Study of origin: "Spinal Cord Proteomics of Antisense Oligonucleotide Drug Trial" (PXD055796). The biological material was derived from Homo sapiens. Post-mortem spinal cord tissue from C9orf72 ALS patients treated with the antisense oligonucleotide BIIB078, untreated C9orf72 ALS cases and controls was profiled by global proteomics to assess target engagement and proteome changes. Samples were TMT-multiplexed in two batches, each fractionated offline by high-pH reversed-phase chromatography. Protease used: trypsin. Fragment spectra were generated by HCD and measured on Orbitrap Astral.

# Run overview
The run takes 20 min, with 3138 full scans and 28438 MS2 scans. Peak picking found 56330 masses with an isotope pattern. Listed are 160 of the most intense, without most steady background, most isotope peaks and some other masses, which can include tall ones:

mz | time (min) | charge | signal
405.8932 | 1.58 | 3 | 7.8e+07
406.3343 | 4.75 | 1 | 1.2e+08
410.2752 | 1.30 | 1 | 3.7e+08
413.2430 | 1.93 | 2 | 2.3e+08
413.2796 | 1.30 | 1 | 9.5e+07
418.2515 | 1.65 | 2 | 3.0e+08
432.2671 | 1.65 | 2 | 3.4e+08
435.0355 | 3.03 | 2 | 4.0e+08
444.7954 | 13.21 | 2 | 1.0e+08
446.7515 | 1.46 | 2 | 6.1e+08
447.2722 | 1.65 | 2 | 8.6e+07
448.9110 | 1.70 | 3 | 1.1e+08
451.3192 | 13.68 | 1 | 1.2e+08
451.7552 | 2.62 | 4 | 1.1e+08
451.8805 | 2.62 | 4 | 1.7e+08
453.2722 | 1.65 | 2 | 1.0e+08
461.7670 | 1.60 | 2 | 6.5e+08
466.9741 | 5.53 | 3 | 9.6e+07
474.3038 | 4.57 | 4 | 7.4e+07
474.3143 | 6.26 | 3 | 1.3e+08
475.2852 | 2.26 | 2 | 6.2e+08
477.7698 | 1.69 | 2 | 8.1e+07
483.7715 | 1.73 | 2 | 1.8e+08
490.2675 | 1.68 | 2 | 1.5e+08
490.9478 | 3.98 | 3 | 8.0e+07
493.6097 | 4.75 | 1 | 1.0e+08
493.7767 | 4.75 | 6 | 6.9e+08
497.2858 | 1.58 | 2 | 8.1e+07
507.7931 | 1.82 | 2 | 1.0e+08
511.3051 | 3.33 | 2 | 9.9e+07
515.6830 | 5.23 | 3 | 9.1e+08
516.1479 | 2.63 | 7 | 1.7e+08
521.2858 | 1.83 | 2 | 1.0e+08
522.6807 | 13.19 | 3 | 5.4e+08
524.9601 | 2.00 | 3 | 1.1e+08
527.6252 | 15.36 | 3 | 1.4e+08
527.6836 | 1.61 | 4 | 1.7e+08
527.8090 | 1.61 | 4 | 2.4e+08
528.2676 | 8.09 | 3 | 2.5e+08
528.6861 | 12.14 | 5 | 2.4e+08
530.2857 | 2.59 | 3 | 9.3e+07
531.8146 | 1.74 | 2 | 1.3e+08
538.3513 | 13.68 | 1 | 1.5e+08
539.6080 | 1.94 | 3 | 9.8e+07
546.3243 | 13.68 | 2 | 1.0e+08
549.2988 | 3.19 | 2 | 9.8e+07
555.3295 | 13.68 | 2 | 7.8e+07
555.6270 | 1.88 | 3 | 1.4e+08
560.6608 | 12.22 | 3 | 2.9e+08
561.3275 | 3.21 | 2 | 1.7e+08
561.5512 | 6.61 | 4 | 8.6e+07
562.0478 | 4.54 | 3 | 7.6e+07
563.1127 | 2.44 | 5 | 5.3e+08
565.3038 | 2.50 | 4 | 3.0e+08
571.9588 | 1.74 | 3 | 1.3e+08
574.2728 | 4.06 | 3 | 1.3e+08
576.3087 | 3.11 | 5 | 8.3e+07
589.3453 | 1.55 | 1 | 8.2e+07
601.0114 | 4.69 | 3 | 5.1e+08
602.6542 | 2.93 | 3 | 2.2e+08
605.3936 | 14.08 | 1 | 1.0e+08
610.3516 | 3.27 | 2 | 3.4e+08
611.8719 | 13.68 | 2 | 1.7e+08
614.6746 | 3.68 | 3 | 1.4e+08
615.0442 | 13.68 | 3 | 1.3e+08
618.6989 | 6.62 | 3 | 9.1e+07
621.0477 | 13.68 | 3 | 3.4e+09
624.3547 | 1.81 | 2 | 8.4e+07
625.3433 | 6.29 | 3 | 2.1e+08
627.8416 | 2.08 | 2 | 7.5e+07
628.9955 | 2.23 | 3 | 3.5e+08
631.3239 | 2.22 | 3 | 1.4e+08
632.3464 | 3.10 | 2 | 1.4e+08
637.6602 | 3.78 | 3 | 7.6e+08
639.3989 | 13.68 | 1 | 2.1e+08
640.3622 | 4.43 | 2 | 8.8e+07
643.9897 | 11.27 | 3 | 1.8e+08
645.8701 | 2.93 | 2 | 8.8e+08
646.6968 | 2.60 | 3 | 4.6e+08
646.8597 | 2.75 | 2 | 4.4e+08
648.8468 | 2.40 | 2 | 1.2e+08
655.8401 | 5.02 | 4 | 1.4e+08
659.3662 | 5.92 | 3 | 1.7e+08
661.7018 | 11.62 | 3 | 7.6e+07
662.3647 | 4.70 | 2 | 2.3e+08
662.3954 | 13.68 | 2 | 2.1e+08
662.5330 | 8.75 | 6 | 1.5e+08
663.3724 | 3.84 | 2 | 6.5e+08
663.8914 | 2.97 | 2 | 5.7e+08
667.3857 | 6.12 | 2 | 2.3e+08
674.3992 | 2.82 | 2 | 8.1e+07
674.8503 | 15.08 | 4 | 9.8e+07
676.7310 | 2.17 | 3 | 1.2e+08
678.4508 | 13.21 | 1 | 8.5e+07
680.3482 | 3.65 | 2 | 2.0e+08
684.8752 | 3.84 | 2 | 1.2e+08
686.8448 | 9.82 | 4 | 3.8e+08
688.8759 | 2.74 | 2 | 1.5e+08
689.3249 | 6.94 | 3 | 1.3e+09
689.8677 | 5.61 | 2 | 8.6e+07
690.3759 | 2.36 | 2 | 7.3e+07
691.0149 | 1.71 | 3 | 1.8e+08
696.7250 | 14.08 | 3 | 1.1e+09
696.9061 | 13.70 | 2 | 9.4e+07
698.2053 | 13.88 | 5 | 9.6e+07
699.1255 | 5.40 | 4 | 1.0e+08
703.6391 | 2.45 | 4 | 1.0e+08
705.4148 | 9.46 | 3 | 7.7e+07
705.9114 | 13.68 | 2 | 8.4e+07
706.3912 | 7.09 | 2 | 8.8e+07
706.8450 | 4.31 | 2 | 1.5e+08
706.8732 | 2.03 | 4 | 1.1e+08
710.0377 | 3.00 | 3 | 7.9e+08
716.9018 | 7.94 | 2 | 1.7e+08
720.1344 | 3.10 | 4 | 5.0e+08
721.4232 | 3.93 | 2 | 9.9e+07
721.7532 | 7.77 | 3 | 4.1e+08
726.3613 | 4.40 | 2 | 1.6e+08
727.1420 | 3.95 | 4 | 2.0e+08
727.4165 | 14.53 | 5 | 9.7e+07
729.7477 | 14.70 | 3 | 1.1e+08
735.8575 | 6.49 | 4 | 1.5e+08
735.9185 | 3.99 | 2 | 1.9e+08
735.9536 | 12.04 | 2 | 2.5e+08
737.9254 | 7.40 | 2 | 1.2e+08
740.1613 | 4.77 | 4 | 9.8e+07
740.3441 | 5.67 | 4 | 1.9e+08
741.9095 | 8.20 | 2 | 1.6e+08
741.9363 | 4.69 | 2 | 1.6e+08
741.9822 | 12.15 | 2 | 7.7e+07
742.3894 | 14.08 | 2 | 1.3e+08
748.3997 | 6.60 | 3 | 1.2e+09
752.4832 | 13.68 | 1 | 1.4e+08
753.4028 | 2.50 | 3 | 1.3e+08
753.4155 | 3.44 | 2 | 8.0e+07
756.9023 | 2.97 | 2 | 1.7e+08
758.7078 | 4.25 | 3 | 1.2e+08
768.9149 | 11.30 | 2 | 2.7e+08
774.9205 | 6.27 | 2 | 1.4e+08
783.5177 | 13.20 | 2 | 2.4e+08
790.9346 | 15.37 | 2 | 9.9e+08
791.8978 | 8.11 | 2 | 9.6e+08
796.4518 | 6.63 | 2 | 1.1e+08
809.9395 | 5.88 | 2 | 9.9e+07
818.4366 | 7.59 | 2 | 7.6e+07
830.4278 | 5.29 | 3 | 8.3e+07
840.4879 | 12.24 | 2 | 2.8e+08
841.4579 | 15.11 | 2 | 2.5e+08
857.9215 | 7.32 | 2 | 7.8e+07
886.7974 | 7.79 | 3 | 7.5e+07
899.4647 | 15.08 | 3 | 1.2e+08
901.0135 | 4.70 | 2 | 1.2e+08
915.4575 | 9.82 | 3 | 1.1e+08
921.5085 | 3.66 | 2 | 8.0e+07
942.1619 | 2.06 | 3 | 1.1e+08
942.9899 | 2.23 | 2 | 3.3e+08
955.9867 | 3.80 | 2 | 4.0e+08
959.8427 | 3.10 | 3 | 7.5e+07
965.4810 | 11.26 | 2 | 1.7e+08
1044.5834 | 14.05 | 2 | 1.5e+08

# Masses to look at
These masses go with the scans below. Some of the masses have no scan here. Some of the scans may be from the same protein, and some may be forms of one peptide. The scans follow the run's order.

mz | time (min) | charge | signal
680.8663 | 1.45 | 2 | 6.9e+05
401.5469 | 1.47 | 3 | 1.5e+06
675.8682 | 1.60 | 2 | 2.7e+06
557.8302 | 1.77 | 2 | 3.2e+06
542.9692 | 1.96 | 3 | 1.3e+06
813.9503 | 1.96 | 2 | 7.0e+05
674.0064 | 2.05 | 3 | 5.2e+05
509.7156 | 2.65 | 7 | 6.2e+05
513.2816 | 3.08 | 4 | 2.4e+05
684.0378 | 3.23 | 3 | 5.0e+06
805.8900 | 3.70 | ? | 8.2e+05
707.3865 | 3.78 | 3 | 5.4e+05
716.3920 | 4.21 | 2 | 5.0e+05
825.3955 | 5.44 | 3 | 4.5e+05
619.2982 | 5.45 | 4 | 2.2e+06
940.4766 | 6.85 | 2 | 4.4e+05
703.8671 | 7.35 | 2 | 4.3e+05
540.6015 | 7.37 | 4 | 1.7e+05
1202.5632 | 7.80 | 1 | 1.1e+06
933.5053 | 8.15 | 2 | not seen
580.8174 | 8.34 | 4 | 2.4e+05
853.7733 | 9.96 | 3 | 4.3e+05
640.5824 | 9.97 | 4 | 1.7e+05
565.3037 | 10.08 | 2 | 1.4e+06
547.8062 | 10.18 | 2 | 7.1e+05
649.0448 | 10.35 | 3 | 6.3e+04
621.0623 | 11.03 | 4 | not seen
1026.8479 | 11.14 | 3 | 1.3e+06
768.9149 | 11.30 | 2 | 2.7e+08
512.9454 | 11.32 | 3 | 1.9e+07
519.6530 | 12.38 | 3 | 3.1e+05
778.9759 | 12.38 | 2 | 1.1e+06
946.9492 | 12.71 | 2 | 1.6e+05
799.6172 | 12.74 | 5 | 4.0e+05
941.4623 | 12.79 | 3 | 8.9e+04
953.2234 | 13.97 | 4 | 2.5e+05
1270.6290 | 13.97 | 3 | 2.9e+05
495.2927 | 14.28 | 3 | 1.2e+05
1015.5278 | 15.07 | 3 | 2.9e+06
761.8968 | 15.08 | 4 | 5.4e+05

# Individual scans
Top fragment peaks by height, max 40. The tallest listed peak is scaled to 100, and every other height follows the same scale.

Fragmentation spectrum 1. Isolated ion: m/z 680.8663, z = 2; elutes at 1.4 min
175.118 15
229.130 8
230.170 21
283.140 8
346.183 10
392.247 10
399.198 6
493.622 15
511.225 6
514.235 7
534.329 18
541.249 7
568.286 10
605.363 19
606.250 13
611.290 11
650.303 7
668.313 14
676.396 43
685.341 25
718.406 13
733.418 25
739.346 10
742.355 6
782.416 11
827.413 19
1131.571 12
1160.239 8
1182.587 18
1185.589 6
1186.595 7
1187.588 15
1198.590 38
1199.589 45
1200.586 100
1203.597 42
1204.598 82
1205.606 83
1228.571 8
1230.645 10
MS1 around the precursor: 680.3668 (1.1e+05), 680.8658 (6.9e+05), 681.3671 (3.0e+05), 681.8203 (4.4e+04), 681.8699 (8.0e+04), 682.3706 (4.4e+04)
Peak labels:
175.118	y1
346.183	y4
685.341	y8
827.413	y10
392.247	b1
534.329	b3
605.363	b4
676.396	b5
733.418	b6
1186.595	b12
514.235	y6-NH3
611.290	y7-NH3
668.313	y8-NH3
739.346	y9-NH3
283.140	PGQ internal
Best hit: [+304.2071]-SAAAAGPGQGGGR
Reliability: almost certain
From: Transmembrane protein 275 (TMEM275, A0A0U1RQS6)

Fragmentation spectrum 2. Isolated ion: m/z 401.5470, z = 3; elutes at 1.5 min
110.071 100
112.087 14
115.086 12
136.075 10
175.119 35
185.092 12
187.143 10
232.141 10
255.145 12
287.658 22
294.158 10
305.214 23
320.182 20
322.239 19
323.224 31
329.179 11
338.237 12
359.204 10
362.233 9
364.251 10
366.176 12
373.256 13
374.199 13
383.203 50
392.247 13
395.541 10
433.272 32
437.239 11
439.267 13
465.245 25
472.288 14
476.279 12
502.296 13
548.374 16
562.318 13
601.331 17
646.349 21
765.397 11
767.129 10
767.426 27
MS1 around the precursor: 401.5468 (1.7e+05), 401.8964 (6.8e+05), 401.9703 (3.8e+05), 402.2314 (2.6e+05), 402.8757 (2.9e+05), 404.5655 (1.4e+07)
Peak labels:
175.119	y1
359.204	y3
472.288	y4
601.331	y5
465.245	b1
366.176	b3++
255.145	y2-NH3
395.541	parent-H2O+++
110.071	immonium H
112.087	immonium R-NH3
305.214	intact tag
Best hit: [+304.2071]-C[+57.0215]HELSPR
Reliability: almost certain
From: Testin (TES, Q9UGI8)

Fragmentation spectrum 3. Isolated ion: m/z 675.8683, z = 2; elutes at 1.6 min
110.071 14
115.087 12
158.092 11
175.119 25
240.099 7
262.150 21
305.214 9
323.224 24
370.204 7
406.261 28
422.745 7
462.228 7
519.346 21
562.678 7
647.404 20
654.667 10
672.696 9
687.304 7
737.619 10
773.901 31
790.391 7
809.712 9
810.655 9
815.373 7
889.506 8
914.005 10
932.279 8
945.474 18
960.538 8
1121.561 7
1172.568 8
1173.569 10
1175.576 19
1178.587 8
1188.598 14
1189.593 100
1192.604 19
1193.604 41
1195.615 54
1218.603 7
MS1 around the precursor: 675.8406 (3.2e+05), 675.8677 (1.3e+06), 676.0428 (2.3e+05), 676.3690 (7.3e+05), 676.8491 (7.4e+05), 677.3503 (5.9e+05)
Peak labels:
175.119	y1
262.150	y2
462.228	y4
945.474	y8
406.261	b1
519.346	b2
647.404	b3
889.506	b5
960.538	b6
158.092	y1-NH3
687.304	y6-NH3
305.214	intact tag
Best hit: [+304.2071]-TLQQNAESR
Reliability: almost certain
From: BAG family molecular chaperone regulator 2 (BAG2, O95816)

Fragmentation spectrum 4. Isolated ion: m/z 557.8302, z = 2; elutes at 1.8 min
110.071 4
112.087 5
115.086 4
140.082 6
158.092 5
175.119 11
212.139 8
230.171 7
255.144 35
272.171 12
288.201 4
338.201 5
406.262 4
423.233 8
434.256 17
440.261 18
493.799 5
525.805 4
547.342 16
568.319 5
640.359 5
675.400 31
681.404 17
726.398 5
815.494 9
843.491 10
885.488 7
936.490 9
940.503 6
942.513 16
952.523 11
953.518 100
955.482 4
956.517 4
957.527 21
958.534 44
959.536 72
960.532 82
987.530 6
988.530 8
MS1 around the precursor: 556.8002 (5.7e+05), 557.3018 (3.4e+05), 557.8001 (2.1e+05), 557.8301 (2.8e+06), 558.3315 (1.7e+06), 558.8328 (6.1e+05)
Peak labels:
175.119	y1
272.171	y2
440.261	y4
568.319	y5
681.404	y6
434.256	b1
547.342	b2
675.400	b3
843.491	b5
158.092	y1-NH3
255.144	y2-NH3
423.233	y4-NH3
406.262	a1
815.494	a5
112.087	immonium R-NH3
Best hit: [+304.2071]-EIQPAPR
Reliability: almost certain
From: Collagen alpha-1(VIII) chain (COL8A1, P27658)

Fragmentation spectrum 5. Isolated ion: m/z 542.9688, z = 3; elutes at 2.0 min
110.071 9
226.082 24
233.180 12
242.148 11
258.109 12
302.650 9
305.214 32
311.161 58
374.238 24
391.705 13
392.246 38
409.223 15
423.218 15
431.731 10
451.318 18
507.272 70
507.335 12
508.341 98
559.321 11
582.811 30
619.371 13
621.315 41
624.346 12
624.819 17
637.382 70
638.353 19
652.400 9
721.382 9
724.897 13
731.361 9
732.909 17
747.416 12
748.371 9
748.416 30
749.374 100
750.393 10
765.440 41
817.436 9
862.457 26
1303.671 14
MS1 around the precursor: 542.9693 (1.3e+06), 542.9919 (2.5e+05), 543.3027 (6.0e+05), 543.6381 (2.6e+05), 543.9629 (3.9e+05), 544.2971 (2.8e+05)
Peak labels:
451.318	y1
508.341	y2
637.382	y3
765.440	y4
392.246	b1
507.272	b2
621.315	b3
749.374	b4
862.457	b5
619.371	y3-H2O
748.416	y4-NH3
731.361	b4-H2O
721.382	a4
242.148	QL internal
258.109	QE internal
305.214	intact tag
Best hit: [+304.2071]-SDNQLQEGK[+304.2071]
Reliability: almost certain
From: Transgelin-2 (TAGLN2, P37802)

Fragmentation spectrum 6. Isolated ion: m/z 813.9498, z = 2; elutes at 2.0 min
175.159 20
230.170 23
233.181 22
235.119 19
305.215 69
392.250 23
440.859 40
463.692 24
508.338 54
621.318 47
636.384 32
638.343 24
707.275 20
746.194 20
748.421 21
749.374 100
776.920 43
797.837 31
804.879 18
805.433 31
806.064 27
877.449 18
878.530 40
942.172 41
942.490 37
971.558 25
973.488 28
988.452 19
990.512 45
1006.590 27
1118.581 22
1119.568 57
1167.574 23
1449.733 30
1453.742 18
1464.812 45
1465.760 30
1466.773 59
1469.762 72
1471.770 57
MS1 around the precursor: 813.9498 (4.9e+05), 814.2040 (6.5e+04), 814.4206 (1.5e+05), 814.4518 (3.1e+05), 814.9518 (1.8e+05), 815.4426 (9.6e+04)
Same neutral mass as scan 5, in a different charge state and at about the same time. Recurring here: that scan's b1, b3, b4 and y2.
Peak labels:
508.338	y2
878.530	y5
1006.590	y6
392.250	b1
621.318	b3
749.374	b4
990.512	b6
1119.568	b7
748.421	y4-NH3
973.488	b6-NH3
805.433	parent-NH3++
305.215	intact tag
Best hit: [+304.2071]-SDNQLQEGK[+304.2071]
Reliability: almost certain
From: Transgelin-2 (TAGLN2, P37802)

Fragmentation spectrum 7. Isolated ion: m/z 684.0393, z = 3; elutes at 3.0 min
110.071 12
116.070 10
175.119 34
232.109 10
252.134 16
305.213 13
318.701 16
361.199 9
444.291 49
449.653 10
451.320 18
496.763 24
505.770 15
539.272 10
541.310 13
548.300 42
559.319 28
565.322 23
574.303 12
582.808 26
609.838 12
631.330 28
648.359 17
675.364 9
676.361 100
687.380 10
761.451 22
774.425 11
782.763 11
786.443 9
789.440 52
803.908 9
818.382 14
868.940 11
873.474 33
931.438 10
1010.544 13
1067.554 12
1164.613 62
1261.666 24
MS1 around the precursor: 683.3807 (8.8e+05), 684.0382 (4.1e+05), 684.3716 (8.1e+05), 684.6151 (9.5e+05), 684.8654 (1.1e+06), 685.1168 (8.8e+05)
Peak labels:
175.119	y1
444.291	y4
559.319	y5
687.380	y6
786.443	y7
873.474	y8
1010.544	y9
505.770	y9++
1067.554	y10
1164.613	y11
582.808	y11++
1261.666	y12
631.330	y12++
548.300	b3
676.361	b4
789.440	b5
803.908	b13++
541.310	y5-H2O
496.763	y9-H2O++
574.303	y11-NH3++
648.359	a4
252.134	PPG internal
110.071	immonium H
305.213	intact tag
Best hit: [+304.2071]-EGGQLPPGHSVQDGVLR
Reliability: almost certain
From: Basement membrane-specific heparan sulfate proteoglycan core protein (HSPG2, P98160)

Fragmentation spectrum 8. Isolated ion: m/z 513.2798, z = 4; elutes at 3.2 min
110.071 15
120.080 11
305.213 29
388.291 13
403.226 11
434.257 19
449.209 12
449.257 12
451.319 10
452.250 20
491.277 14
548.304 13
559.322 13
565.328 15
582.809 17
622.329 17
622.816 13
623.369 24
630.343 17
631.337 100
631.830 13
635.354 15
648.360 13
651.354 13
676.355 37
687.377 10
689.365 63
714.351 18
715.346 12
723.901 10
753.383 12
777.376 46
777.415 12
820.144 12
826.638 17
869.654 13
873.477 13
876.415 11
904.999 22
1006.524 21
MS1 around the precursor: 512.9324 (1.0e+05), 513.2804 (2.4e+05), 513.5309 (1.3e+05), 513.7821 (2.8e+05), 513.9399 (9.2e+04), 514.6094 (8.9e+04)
Same neutral mass as scan 7, in a different charge state and at about the same time. Recurring here: that scan's b3, b4, y5, y6, y8, y11++ and y12++.
Peak labels:
559.322	y5
687.377	y6
873.477	y8
582.809	y11++
631.337	y12++
434.257	b1
491.277	b2
548.304	b3
676.355	b4
622.329	y12-H2O++
622.816	y12-NH3++
648.360	a4
110.071	immonium H
305.213	intact tag
Best hit: [+304.2071]-EGGQLPPGHSVQDGVLR
Reliability: almost certain
From: Basement membrane-specific heparan sulfate proteoglycan core protein (HSPG2, P98160)

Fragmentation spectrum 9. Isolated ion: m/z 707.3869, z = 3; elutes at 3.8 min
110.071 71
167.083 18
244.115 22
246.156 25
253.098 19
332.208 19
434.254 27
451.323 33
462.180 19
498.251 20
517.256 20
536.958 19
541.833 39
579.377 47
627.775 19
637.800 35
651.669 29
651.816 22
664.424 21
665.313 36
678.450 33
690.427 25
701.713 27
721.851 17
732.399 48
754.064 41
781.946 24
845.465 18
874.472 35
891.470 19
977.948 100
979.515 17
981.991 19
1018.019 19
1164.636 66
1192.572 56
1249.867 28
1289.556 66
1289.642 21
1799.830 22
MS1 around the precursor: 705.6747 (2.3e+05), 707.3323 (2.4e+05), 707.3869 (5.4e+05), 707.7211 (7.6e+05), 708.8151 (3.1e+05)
Peak labels:
451.323	y1
579.377	y2
678.450	y3
434.254	b1
891.470	b6
1192.572	b9
665.313	b10++
721.851	b11++
701.713	parent-NH3+++
110.071	immonium H
Best hit: [+304.2071]-ESPSSVADDHLVQK[+304.2071]
Reliability: almost certain
From: Bridge-like lipid transfer protein family member 1 (BLTP1, Q2LD37)

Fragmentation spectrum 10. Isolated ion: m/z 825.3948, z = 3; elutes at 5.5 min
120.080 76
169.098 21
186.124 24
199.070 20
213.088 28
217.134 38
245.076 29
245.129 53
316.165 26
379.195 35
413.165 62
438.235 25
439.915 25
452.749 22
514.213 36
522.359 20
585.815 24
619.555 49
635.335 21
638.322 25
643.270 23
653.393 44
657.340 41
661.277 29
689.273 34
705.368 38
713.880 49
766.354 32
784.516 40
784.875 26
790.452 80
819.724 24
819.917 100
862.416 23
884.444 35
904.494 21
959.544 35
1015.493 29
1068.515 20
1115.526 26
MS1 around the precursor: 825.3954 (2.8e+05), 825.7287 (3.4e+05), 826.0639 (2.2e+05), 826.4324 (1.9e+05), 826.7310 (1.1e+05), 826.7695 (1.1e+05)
Peak labels:
522.359	y2
653.393	y3
790.452	y4
904.494	y5
452.749	y5++
657.340	y9++
713.880	y10++
819.917	y12++
1015.493	y15++
1115.526	y17++
245.129	b2
316.165	b3
689.273	b6
705.368	y10-NH3++
884.444	y13-H2O++
217.134	a2
661.277	a6
819.724	parent-NH3+++
169.098	PA internal
213.088	PD internal
245.076	ED internal
413.165	PAED internal
120.080	immonium F
Best hit: FPAEDEFPDLSAHNNHMAK[+304.2071]
Reliability: almost certain
From: Creatine kinase B-type (CKB, P12277)

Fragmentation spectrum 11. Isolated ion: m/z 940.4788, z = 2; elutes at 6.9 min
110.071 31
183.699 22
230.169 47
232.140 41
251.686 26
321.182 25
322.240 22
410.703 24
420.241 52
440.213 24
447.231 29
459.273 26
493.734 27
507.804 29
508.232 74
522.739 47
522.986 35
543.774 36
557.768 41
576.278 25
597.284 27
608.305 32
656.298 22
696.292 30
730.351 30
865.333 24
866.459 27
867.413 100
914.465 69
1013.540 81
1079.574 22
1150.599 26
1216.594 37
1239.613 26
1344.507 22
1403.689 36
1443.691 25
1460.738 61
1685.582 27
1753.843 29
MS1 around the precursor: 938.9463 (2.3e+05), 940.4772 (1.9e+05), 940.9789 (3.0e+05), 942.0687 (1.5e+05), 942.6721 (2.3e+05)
Peak labels:
232.140	y2
447.231	y5
576.278	y6
730.351	y8
914.465	y10
1013.540	y11
1403.689	y14
1460.738	y15
420.241	b1
867.413	b5
1079.574	b7
1150.599	b8
1239.613	y13-NH3
1443.691	y15-NH3
Best hit: [+304.2071]-DGFQDVLAPGEGSAGR
Reliability: almost certain
From: Patatin-like phospholipase domain-containing protein 6 (PNPLA6, Q8IY17)

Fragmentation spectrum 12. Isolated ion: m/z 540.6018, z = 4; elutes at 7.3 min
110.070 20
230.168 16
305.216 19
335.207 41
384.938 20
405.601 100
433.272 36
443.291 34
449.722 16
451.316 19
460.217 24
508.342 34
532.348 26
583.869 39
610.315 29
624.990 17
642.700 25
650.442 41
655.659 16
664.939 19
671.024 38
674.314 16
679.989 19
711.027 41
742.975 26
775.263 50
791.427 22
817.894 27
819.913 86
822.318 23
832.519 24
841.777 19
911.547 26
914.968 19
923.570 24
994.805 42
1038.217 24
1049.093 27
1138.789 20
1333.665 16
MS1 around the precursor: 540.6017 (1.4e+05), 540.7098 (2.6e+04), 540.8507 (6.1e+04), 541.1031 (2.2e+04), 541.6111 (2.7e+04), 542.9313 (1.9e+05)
Peak labels:
451.316	y1
508.342	y2
832.519	y5
433.272	b2
532.348	b3
335.207	b4++
405.601	b6+++
443.291	b7+++
110.070	immonium H
305.216	intact tag
Best hit: [+304.2071]-AGVHIK[+304.2071]LPNLGK[+304.2071]
Reliability: almost certain
From: Creatine kinase B-type (CKB, P12277)

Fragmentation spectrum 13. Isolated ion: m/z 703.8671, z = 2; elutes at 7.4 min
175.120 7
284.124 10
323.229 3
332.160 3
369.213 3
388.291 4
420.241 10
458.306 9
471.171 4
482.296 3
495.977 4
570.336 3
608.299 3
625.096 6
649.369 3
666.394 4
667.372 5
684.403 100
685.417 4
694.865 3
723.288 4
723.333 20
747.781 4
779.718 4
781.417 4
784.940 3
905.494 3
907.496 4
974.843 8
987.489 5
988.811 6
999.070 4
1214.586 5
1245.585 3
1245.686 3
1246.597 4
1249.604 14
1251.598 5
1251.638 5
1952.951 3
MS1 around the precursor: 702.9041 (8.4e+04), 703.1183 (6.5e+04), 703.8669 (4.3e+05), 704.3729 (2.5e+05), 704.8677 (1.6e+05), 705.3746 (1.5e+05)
Peak labels:
175.120	y1
458.306	y4
684.403	y6
987.489	y9
420.241	b1
608.299	b3
723.333	b4
666.394	y6-H2O
667.372	y6-NH3
781.417	y7-H2O
1214.586	b9-H2O
694.865	parent-H2O++
284.124	PEG internal
Best hit: [+304.2071]-DGMDPEGLLR
Reliability: almost certain
From: Regucalcin (RGN, Q15493)

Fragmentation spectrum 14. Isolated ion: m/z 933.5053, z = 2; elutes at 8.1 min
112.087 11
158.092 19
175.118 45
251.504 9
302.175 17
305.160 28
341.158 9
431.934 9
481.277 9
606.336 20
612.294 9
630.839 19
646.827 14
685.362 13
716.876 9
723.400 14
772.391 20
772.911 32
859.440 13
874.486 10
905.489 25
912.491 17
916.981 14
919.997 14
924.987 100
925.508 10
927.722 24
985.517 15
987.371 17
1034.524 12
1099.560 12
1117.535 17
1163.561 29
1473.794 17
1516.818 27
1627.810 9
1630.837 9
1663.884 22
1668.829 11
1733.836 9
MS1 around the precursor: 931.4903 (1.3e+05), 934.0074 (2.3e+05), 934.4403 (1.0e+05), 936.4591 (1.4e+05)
Peak labels:
175.118	y1
606.336	y6
905.489	y9
1034.524	y10
1163.561	y11
716.876	y13++
630.839	b8++
1473.794	b11
772.911	b12++
158.092	y1-NH3
305.160	y2-NH3
924.987	parent-NH3++
112.087	immonium R-NH3
Best hit: [+304.2071]-ELREELGEAAAAFR
Reliability: almost certain
From: U8 snoRNA-decapping enzyme (NUDT16, Q96DE0)

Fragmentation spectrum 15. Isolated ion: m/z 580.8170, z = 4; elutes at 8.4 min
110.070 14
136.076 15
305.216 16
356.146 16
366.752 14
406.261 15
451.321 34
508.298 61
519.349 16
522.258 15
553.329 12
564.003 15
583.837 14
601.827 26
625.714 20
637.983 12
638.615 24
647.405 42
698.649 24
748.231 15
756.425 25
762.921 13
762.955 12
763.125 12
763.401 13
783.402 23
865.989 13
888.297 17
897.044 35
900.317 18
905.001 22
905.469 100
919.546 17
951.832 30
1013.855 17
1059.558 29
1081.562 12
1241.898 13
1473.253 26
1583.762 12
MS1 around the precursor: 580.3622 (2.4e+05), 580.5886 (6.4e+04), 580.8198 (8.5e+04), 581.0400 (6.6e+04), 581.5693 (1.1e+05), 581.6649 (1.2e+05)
Peak labels:
508.298	y4
406.261	b1
519.349	b2
647.405	b3
110.070	immonium H
305.216	intact tag
Best hit: [+304.2071]-TLQPSLPEEGVELDPHVR
Reliability: about even
From: Dedicator of cytokinesis protein 8 (DOCK8, Q8NF50), if the peptide is right

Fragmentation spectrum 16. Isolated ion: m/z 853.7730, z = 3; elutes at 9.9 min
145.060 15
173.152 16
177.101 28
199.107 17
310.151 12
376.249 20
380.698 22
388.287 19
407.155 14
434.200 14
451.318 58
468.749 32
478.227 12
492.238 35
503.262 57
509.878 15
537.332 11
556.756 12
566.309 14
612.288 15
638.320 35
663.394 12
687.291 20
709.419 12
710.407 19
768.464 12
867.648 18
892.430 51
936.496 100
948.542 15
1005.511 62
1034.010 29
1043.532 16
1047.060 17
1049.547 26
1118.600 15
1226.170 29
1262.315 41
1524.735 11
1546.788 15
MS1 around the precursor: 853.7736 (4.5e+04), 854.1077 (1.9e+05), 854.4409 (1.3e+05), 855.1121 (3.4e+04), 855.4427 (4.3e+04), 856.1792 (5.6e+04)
Peak labels:
451.318	y1
710.407	y4
936.496	y6
468.749	y6++
376.249	b1
892.430	b6
1005.511	b7
1118.600	b8
1524.735	b12
407.155	SGFD internal
Best hit: [+304.2071]-AAEDSNLISGFDVPEGSDK[+304.2071]
Reliability: highly likely
From: AP2-associated protein kinase 1 (AAK1, Q2M2I8)

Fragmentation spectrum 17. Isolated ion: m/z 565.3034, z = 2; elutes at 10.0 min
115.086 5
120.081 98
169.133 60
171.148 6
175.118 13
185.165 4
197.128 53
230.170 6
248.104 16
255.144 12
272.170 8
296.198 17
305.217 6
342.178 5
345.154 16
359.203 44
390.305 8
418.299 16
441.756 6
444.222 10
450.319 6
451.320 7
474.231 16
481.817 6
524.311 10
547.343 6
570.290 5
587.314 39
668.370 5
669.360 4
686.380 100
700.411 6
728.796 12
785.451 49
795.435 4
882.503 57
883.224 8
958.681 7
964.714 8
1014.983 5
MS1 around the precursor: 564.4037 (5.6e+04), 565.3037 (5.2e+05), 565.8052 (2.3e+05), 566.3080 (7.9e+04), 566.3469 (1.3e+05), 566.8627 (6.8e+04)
Peak labels: nothing assigned
Best hit: no peptide assigned

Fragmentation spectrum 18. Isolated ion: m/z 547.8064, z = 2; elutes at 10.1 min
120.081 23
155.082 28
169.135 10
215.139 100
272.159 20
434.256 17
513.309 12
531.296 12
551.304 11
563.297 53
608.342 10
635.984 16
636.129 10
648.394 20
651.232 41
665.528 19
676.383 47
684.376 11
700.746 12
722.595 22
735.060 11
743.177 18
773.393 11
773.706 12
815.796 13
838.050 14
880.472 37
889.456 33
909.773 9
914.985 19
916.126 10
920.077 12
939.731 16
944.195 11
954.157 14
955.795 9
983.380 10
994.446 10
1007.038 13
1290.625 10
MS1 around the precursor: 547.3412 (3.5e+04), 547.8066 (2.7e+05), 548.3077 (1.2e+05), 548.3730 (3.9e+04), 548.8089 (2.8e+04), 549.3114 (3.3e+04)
Peak labels:
215.139	y2
272.159	y3
434.256	b1
563.297	b2
676.383	b3
880.472	b5
648.394	a3
155.082	GP internal
120.081	immonium F
Best hit: [+304.2071]-EEIFGPV
Reliability: highly likely
From: Aldehyde dehydrogenase, mitochondrial (ALDH2, P05091) (or a close relative)

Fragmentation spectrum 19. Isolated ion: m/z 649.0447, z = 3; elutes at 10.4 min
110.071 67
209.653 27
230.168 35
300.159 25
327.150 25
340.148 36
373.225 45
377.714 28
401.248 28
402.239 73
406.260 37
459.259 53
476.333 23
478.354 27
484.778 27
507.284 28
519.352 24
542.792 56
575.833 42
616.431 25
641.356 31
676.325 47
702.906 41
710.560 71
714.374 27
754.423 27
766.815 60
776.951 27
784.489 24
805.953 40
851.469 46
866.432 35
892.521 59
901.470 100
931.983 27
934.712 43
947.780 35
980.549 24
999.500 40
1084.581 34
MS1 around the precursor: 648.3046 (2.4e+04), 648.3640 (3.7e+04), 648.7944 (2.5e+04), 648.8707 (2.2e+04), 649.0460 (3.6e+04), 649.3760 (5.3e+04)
Peak labels:
784.489	y4
406.260	b1
402.239	b4++
459.259	b5++
110.071	immonium H
Best hit: [+304.2071]-TLFHNPFYIGK[+304.2071]
Reliability: almost certain
From: Myotubularin-related protein 10 (MTMR10, Q9NXD2)

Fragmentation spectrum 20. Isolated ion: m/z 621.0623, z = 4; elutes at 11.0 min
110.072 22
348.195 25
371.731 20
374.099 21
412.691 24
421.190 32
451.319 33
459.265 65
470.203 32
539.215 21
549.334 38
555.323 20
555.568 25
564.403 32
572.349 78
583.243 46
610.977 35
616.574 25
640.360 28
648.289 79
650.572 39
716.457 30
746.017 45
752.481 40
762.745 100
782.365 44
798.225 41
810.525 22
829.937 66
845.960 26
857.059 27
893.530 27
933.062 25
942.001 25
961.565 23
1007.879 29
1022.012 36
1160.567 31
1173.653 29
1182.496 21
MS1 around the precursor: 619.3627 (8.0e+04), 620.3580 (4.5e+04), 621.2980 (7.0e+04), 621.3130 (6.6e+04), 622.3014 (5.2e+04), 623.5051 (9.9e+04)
Peak labels:
459.265	y4
572.349	y5
371.731	y7++
1182.496	b7
555.323	y5-NH3
Best hit: [+304.2071]-ENEM[+15.9949]DENLEQVSGIIGNLR as its M+1 isotope
Reliability: about even
From: Synaptosomal-associated protein 25 (SNAP25, P60880), if the peptide is right

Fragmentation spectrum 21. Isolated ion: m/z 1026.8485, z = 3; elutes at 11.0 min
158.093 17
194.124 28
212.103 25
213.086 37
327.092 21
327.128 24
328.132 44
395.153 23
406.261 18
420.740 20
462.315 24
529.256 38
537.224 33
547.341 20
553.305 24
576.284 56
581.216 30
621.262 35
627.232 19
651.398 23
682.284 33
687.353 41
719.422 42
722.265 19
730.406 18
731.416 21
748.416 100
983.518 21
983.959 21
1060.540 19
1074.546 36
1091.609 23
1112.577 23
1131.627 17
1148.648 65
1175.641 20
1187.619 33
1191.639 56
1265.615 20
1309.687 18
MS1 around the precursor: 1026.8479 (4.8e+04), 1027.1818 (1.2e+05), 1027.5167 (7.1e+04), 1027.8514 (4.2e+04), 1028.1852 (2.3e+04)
Peak labels:
1191.639	y10
406.261	b1
748.416	b4
1074.546	b7
1187.619	b8
158.093	y1-NH3
730.406	b4-H2O
327.128	NPD internal
Best hit: [+304.2071]-TDLNPDNLQGGDDLDPN[+0.9840]YVLSSRVR
Reliability: about even
From: Creatine kinase B-type (CKB, P12277), if the peptide is right

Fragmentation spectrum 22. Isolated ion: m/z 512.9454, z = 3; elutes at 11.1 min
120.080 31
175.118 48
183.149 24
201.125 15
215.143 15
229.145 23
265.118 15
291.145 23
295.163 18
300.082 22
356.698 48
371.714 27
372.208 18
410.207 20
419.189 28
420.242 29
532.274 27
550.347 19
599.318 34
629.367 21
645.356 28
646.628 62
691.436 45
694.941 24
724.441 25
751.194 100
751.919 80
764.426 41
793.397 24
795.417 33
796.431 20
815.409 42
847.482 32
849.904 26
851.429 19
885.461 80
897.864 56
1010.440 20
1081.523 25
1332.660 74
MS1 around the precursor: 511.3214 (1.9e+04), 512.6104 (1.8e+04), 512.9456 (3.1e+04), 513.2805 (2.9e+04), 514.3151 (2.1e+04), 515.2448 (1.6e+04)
Peak labels:
175.118	y1
419.189	y3
532.274	y4
645.356	y5
371.714	y6++
420.242	b1
795.417	b4
120.080	immonium F
Best hit: [+304.2071]-DLFDPIIEDR
Reliability: almost certain
From: Creatine kinase B-type (CKB, P12277)

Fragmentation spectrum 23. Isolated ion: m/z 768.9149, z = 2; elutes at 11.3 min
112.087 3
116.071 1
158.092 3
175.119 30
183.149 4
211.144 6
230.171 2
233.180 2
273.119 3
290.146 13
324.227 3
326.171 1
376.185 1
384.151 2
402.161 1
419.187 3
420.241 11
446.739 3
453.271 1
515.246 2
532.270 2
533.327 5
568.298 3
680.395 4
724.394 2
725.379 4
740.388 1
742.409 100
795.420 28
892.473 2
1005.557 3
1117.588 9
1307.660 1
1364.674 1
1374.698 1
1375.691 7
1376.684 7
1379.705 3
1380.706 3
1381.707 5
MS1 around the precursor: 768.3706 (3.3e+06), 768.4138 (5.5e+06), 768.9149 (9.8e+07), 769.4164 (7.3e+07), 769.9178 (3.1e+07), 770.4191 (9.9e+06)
The same neutral mass as scan 22, at another charge and at about the same time. Shared peaks include that scan's b1, b4, y1, y3 and y4.
Peak labels:
175.119	y1
290.146	y2
419.187	y3
532.270	y4
742.409	y6
1117.588	y9
420.241	b1
533.327	b2
680.395	b3
795.420	b4
892.473	b5
1005.557	b6
158.092	y1-NH3
273.119	y2-NH3
402.161	y3-NH3
515.246	y4-NH3
724.394	y6-H2O
725.379	y6-NH3
183.149	PI-CO internal
211.144	PI internal
324.227	PII internal
326.171	DPI internal
376.185	LFD internal
453.271	PIIE internal
568.298	PIIED internal
112.087	immonium R-NH3
Best hit: [+304.2071]-DLFDPIIEDR
Reliability: almost certain
From: Creatine kinase B-type (CKB, P12277)

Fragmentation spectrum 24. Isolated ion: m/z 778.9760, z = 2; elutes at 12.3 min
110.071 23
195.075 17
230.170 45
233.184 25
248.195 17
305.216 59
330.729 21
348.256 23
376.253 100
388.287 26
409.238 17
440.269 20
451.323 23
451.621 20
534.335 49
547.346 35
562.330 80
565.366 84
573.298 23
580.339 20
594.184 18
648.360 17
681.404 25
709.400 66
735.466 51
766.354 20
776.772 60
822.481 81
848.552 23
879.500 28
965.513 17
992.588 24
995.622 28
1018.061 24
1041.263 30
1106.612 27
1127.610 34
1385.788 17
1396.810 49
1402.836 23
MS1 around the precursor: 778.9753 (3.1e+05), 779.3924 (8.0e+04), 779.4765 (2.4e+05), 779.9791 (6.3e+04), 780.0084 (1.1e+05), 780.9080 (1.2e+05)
Peak labels:
451.323	y1
565.366	y2
735.466	y4
848.552	y5
995.622	y6
376.253	b1
562.330	b2
709.400	b3
822.481	b4
879.500	b5
992.588	b6
1106.612	b7
348.256	a1
534.335	a2
681.404	a3
305.216	intact tag
Best hit: [+304.2071]-AWFLGLNK[+304.2071]
Reliability: almost certain
From: Fibroblast growth factor 14 (FGF14, Q92915) (or a close relative)

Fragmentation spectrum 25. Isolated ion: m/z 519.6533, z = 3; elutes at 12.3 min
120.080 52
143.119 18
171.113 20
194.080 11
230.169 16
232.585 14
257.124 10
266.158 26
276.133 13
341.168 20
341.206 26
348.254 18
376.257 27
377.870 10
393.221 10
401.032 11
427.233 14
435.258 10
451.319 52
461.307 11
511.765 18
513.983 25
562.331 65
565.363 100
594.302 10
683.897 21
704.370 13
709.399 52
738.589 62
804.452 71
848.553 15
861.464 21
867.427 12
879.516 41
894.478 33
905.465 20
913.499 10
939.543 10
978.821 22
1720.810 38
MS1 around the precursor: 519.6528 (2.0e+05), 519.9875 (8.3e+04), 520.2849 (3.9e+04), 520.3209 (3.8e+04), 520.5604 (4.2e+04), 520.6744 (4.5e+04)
Same neutral mass as scan 24, at another charge and at about the same time. The peaks in common include that scan's b2, b3, y1, y2 and y5.
Peak labels:
451.319	y1
565.363	y2
848.553	y5
562.331	b2
709.399	b3
348.254	a1
513.983	parent-NH3+++
143.119	LG-CO internal
171.113	LG internal
120.080	immonium F
Best hit: [+304.2071]-AWFLGLNK[+304.2071]
Reliability: almost certain
From: Fibroblast growth factor 14 (FGF14, Q92915) (or a close relative)

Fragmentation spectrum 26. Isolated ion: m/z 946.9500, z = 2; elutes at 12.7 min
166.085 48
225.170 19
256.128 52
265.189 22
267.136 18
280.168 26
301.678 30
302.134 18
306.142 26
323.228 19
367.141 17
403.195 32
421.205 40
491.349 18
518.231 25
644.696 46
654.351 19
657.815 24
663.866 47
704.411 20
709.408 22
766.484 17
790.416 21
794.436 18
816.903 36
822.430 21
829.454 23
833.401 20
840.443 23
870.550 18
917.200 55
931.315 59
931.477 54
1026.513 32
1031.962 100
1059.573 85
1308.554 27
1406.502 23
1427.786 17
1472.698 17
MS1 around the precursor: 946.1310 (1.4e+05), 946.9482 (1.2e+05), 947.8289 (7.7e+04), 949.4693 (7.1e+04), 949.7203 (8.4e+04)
Peak labels:
166.085	y1
267.136	y2
421.205	y4
654.351	b3
840.443	b5
1026.513	b7
1472.698	b11
306.142	y3-H2O
403.195	y4-H2O
1308.554	y13-H2O
822.430	b5-H2O
Best hit: [+304.2071]-DFSSVEGVSMEPGTF
Reliability: more likely than not
From: Collagen alpha-1(XIV) chain (COL14A1, Q05707), if the peptide is right

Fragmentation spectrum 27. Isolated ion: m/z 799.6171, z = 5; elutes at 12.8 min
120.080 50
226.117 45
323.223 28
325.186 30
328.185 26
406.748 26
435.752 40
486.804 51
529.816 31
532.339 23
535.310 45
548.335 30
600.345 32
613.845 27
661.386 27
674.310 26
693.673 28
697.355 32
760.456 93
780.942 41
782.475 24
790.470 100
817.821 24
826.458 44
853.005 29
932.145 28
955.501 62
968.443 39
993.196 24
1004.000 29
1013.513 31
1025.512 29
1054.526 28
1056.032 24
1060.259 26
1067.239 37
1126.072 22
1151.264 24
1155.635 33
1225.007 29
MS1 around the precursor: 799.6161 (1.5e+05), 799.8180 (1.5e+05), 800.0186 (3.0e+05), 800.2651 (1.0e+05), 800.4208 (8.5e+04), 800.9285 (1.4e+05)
Peak labels:
826.458	y8
955.501	y9
532.339	b2
661.386	b3
760.456	b4
325.186	PQV internal
Best hit: [+304.2071]-QVEVIVDTGAMAPGAPQVQAEEAELTVEAGHTATLR as its M+1 isotope
Reliability: about even
From: Basement membrane-specific heparan sulfate proteoglycan core protein (HSPG2, P98160), if the peptide is right

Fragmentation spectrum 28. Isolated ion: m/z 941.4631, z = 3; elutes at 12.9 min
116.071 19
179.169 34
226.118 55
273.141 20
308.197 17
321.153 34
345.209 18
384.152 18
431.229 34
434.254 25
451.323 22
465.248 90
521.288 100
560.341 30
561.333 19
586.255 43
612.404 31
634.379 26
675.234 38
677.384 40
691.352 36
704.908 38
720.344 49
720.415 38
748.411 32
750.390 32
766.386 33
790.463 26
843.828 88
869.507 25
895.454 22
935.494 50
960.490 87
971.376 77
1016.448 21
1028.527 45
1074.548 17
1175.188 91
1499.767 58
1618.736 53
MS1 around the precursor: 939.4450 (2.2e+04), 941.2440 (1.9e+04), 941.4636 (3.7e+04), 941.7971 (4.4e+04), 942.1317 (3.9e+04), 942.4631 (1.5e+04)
Peak labels:
561.333	y5
935.494	y8
521.288	b2
634.379	b3
748.411	b4
960.490	b6
1074.548	b7
1618.736	y15-NH3
720.415	a4
Best hit: [+304.2071]-TDLNPDNLQGGDDLDPNYVLSSR
Reliability: highly likely
From: Creatine kinase B-type (CKB, P12277)

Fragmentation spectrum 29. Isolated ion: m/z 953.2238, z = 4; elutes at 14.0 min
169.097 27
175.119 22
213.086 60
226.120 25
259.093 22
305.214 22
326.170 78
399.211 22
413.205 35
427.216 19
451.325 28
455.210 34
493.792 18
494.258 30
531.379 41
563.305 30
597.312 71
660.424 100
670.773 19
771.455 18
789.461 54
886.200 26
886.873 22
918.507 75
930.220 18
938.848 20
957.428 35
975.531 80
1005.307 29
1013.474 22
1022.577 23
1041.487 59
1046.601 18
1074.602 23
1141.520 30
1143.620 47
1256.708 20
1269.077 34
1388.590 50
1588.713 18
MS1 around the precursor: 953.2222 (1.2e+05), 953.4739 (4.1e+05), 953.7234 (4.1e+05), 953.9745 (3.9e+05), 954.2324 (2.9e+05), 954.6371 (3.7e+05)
Peak labels:
175.119	y1
399.211	y3
597.312	y5
1013.474	y9
1141.520	y11
1388.590	y13
1588.713	y15
957.428	y18++
1041.487	y20++
531.379	b2
660.424	b3
789.461	b4
918.507	b5
975.531	b6
1074.602	b7
455.210	y8-NH3++
771.455	b4-H2O
1143.620	b8-H2O
1256.708	b9-H2O
1046.601	a7
169.097	PA internal
213.086	PD internal
259.093	EE internal
326.170	LPD internal
413.205	SLPD internal
305.214	intact tag
Best hit: [+304.2071]-LLEEEGVSLPDLEPAPLDSLC[+57.0215]SGASAEEPTSHR
Reliability: highly likely
From: Cytosolic iron-sulfur assembly component 3 (CIAO3, Q9H6Q4)

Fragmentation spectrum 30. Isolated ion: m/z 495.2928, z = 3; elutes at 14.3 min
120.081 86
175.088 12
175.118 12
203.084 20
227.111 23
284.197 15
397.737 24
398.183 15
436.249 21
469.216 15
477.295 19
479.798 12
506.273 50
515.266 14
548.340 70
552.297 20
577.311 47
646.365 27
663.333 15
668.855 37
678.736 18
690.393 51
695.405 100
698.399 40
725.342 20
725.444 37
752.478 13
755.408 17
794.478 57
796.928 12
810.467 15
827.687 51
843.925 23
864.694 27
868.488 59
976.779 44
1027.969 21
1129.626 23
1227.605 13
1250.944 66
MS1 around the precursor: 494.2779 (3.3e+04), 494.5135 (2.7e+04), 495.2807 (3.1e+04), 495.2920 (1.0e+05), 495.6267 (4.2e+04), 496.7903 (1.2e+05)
Peak labels:
175.118	y1
506.273	y4
577.311	y5
690.393	y6
477.295	b2
548.340	b3
695.405	b4
794.478	b5
284.197	VLA internal
120.081	immonium F
Best hit: [+304.2071]-TAAFVLAMLSR
Reliability: almost certain
From: ATP-dependent RNA helicase DDX19A (DDX19A, Q9NUU7) (or a close relative)

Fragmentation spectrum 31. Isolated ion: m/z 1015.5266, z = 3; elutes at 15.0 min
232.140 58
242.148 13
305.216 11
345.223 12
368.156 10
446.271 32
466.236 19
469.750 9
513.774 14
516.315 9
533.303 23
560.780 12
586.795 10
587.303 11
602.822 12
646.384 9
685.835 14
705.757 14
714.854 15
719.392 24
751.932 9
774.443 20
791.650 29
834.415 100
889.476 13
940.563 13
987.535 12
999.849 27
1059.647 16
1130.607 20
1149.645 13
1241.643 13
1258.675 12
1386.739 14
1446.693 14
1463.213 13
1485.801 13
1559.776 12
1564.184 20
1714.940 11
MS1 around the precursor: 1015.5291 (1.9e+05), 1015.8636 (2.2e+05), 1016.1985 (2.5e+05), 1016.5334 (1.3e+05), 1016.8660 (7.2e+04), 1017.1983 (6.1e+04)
Peak labels:
232.140	y2
345.223	y3
446.271	y4
533.303	y5
646.384	y6
774.443	y7
889.476	y8
1130.607	y10
1258.675	y11
1386.739	y12
1485.801	y13
719.392	b4
834.415	b5
1446.693	b11
1559.776	b12
1241.643	y11-NH3
242.148	QL internal
305.216	intact tag
Best hit: [+304.2071]-DGLEDPLEDTGLVQQQLDQLSTIGR
Reliability: almost certain
From: Exportin-7 (XPO7, Q9UIA9)

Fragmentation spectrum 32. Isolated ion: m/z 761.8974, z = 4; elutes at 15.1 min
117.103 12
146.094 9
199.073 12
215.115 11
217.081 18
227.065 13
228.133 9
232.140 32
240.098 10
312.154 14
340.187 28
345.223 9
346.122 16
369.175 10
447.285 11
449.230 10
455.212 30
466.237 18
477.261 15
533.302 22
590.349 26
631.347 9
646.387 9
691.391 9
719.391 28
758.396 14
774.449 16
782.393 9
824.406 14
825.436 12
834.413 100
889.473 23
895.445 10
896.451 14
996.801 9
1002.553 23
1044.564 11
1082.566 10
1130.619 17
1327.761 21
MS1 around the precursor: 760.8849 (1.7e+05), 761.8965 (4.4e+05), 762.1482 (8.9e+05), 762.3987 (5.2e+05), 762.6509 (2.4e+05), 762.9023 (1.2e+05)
Same neutral mass as scan 31, in a different charge state and at about the same time. Shared peaks include scan 31's b5, y2, y3, y5, y6, y7, y8 and y10.
Peak labels:
232.140	y2
345.223	y3
533.302	y5
646.387	y6
774.449	y7
889.473	y8
1002.553	y9
1130.619	y10
477.261	b2
590.349	b3
719.391	b4
834.413	b5
1044.564	b7
215.115	y2-NH3
691.391	a4
199.073	DT-H2O internal
217.081	DT internal
228.133	VQ internal
340.187	PLE internal
346.122	EDT internal
455.212	LEDP internal
Best hit: [+304.2071]-DGLEDPLEDTGLVQQQLDQLSTIGR
Reliability: almost certain
From: Exportin-7 (XPO7, Q9UIA9)

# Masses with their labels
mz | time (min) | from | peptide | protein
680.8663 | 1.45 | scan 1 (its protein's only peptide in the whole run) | [+304.2071]-SAAAAGPGQGGGR | TMEM275 (rests on one peptide)
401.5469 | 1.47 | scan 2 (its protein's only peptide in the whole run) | [+304.2071]-C[+57.0215]HELSPR | TES (rests on one peptide)
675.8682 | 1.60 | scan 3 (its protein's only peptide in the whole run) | [+304.2071]-TLQQNAESR | BAG2 (rests on one peptide)
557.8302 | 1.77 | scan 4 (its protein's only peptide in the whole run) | [+304.2071]-EIQPAPR | COL8A1 (rests on one peptide)
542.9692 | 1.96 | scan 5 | [+304.2071]-SDNQLQEGK[+304.2071] | TAGLN2
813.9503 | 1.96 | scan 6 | [+304.2071]-SDNQLQEGK[+304.2071] | TAGLN2
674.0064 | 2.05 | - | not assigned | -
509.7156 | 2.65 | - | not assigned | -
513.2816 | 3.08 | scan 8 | [+304.2071]-EGGQLPPGHSVQDGVLR | HSPG2
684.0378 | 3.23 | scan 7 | [+304.2071]-EGGQLPPGHSVQDGVLR | HSPG2
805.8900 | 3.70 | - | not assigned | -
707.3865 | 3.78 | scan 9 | [+304.2071]-ESPSSVADDHLVQK[+304.2071] | BLTP1
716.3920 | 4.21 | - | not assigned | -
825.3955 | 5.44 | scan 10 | FPAEDEFPDLSAHNNHMAK[+304.2071] | CKB
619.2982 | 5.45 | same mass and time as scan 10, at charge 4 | FPAEDEFPDLSAHNNHMAK[+304.2071] | CKB
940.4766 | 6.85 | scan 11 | [+304.2071]-DGFQDVLAPGEGSAGR | PNPLA6
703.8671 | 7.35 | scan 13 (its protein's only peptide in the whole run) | [+304.2071]-DGMDPEGLLR | RGN (rests on one peptide)
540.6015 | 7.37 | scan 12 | [+304.2071]-AGVHIK[+304.2071]LPNLGK[+304.2071] | CKB
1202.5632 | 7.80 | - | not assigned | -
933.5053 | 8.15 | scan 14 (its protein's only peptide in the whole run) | [+304.2071]-ELREELGEAAAAFR | NUDT16 (rests on one peptide)
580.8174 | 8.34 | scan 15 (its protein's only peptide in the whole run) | [+304.2071]-TLQPSLPEEGVELDPHVR (uncertain) | DOCK8, if the peptide is right (rests on one peptide)
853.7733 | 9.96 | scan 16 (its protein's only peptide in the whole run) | [+304.2071]-AAEDSNLISGFDVPEGSDK[+304.2071] | AAK1 (rests on one peptide)
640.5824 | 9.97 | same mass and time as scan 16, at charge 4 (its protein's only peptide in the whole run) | [+304.2071]-AAEDSNLISGFDVPEGSDK[+304.2071] | AAK1 (rests on one peptide)
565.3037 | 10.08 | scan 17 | not assigned | -
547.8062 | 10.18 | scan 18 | [+304.2071]-EEIFGPV | ALDH2 (or a close relative)
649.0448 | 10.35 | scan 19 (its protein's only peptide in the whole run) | [+304.2071]-TLFHNPFYIGK[+304.2071] | MTMR10 (rests on one peptide)
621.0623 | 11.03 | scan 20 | [+304.2071]-ENEM[+15.9949]DENLEQVSGIIGNLR as its M+1 isotope (uncertain) | SNAP25, if the peptide is right
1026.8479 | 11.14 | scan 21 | [+304.2071]-TDLNPDNLQGGDDLDPN[+0.9840]YVLSSRVR (uncertain) | CKB, if the peptide is right
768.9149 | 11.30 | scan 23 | [+304.2071]-DLFDPIIEDR | CKB
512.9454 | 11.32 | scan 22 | [+304.2071]-DLFDPIIEDR | CKB
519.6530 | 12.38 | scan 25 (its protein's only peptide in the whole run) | [+304.2071]-AWFLGLNK[+304.2071] | FGF14 (or a close relative) (rests on one peptide)
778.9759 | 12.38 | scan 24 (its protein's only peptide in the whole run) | [+304.2071]-AWFLGLNK[+304.2071] | FGF14 (or a close relative) (rests on one peptide)
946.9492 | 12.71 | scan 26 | [+304.2071]-DFSSVEGVSMEPGTF (uncertain) | COL14A1, if the peptide is right
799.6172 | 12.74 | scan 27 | [+304.2071]-QVEVIVDTGAMAPGAPQVQAEEAELTVEAGHTATLR as its M+1 isotope (uncertain) | HSPG2, if the peptide is right
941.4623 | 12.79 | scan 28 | [+304.2071]-TDLNPDNLQGGDDLDPNYVLSSR | CKB
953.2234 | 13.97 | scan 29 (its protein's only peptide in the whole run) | [+304.2071]-LLEEEGVSLPDLEPAPLDSLC[+57.0215]SGASAEEPTSHR | CIAO3 (rests on one peptide)
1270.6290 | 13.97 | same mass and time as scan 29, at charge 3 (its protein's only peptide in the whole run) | [+304.2071]-LLEEEGVSLPDLEPAPLDSLC[+57.0215]SGASAEEPTSHR | CIAO3 (rests on one peptide)
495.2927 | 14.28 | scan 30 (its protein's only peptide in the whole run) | [+304.2071]-TAAFVLAMLSR | DDX19A (or a close relative) (rests on one peptide)
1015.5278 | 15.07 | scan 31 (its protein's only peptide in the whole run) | [+304.2071]-DGLEDPLEDTGLVQQQLDQLSTIGR | XPO7 (rests on one peptide)
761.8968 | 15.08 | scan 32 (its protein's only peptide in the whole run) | [+304.2071]-DGLEDPLEDTGLVQQQLDQLSTIGR | XPO7 (rests on one peptide)

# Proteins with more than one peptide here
- Scans 10, 12, 22, 23 and 28: 4 peptides of Creatine kinase B-type (CKB, P12277). These scans cover residues 14-32, 87-96, 108-130 and 293-304 of its 381 residues. Scan 21 may belong here too.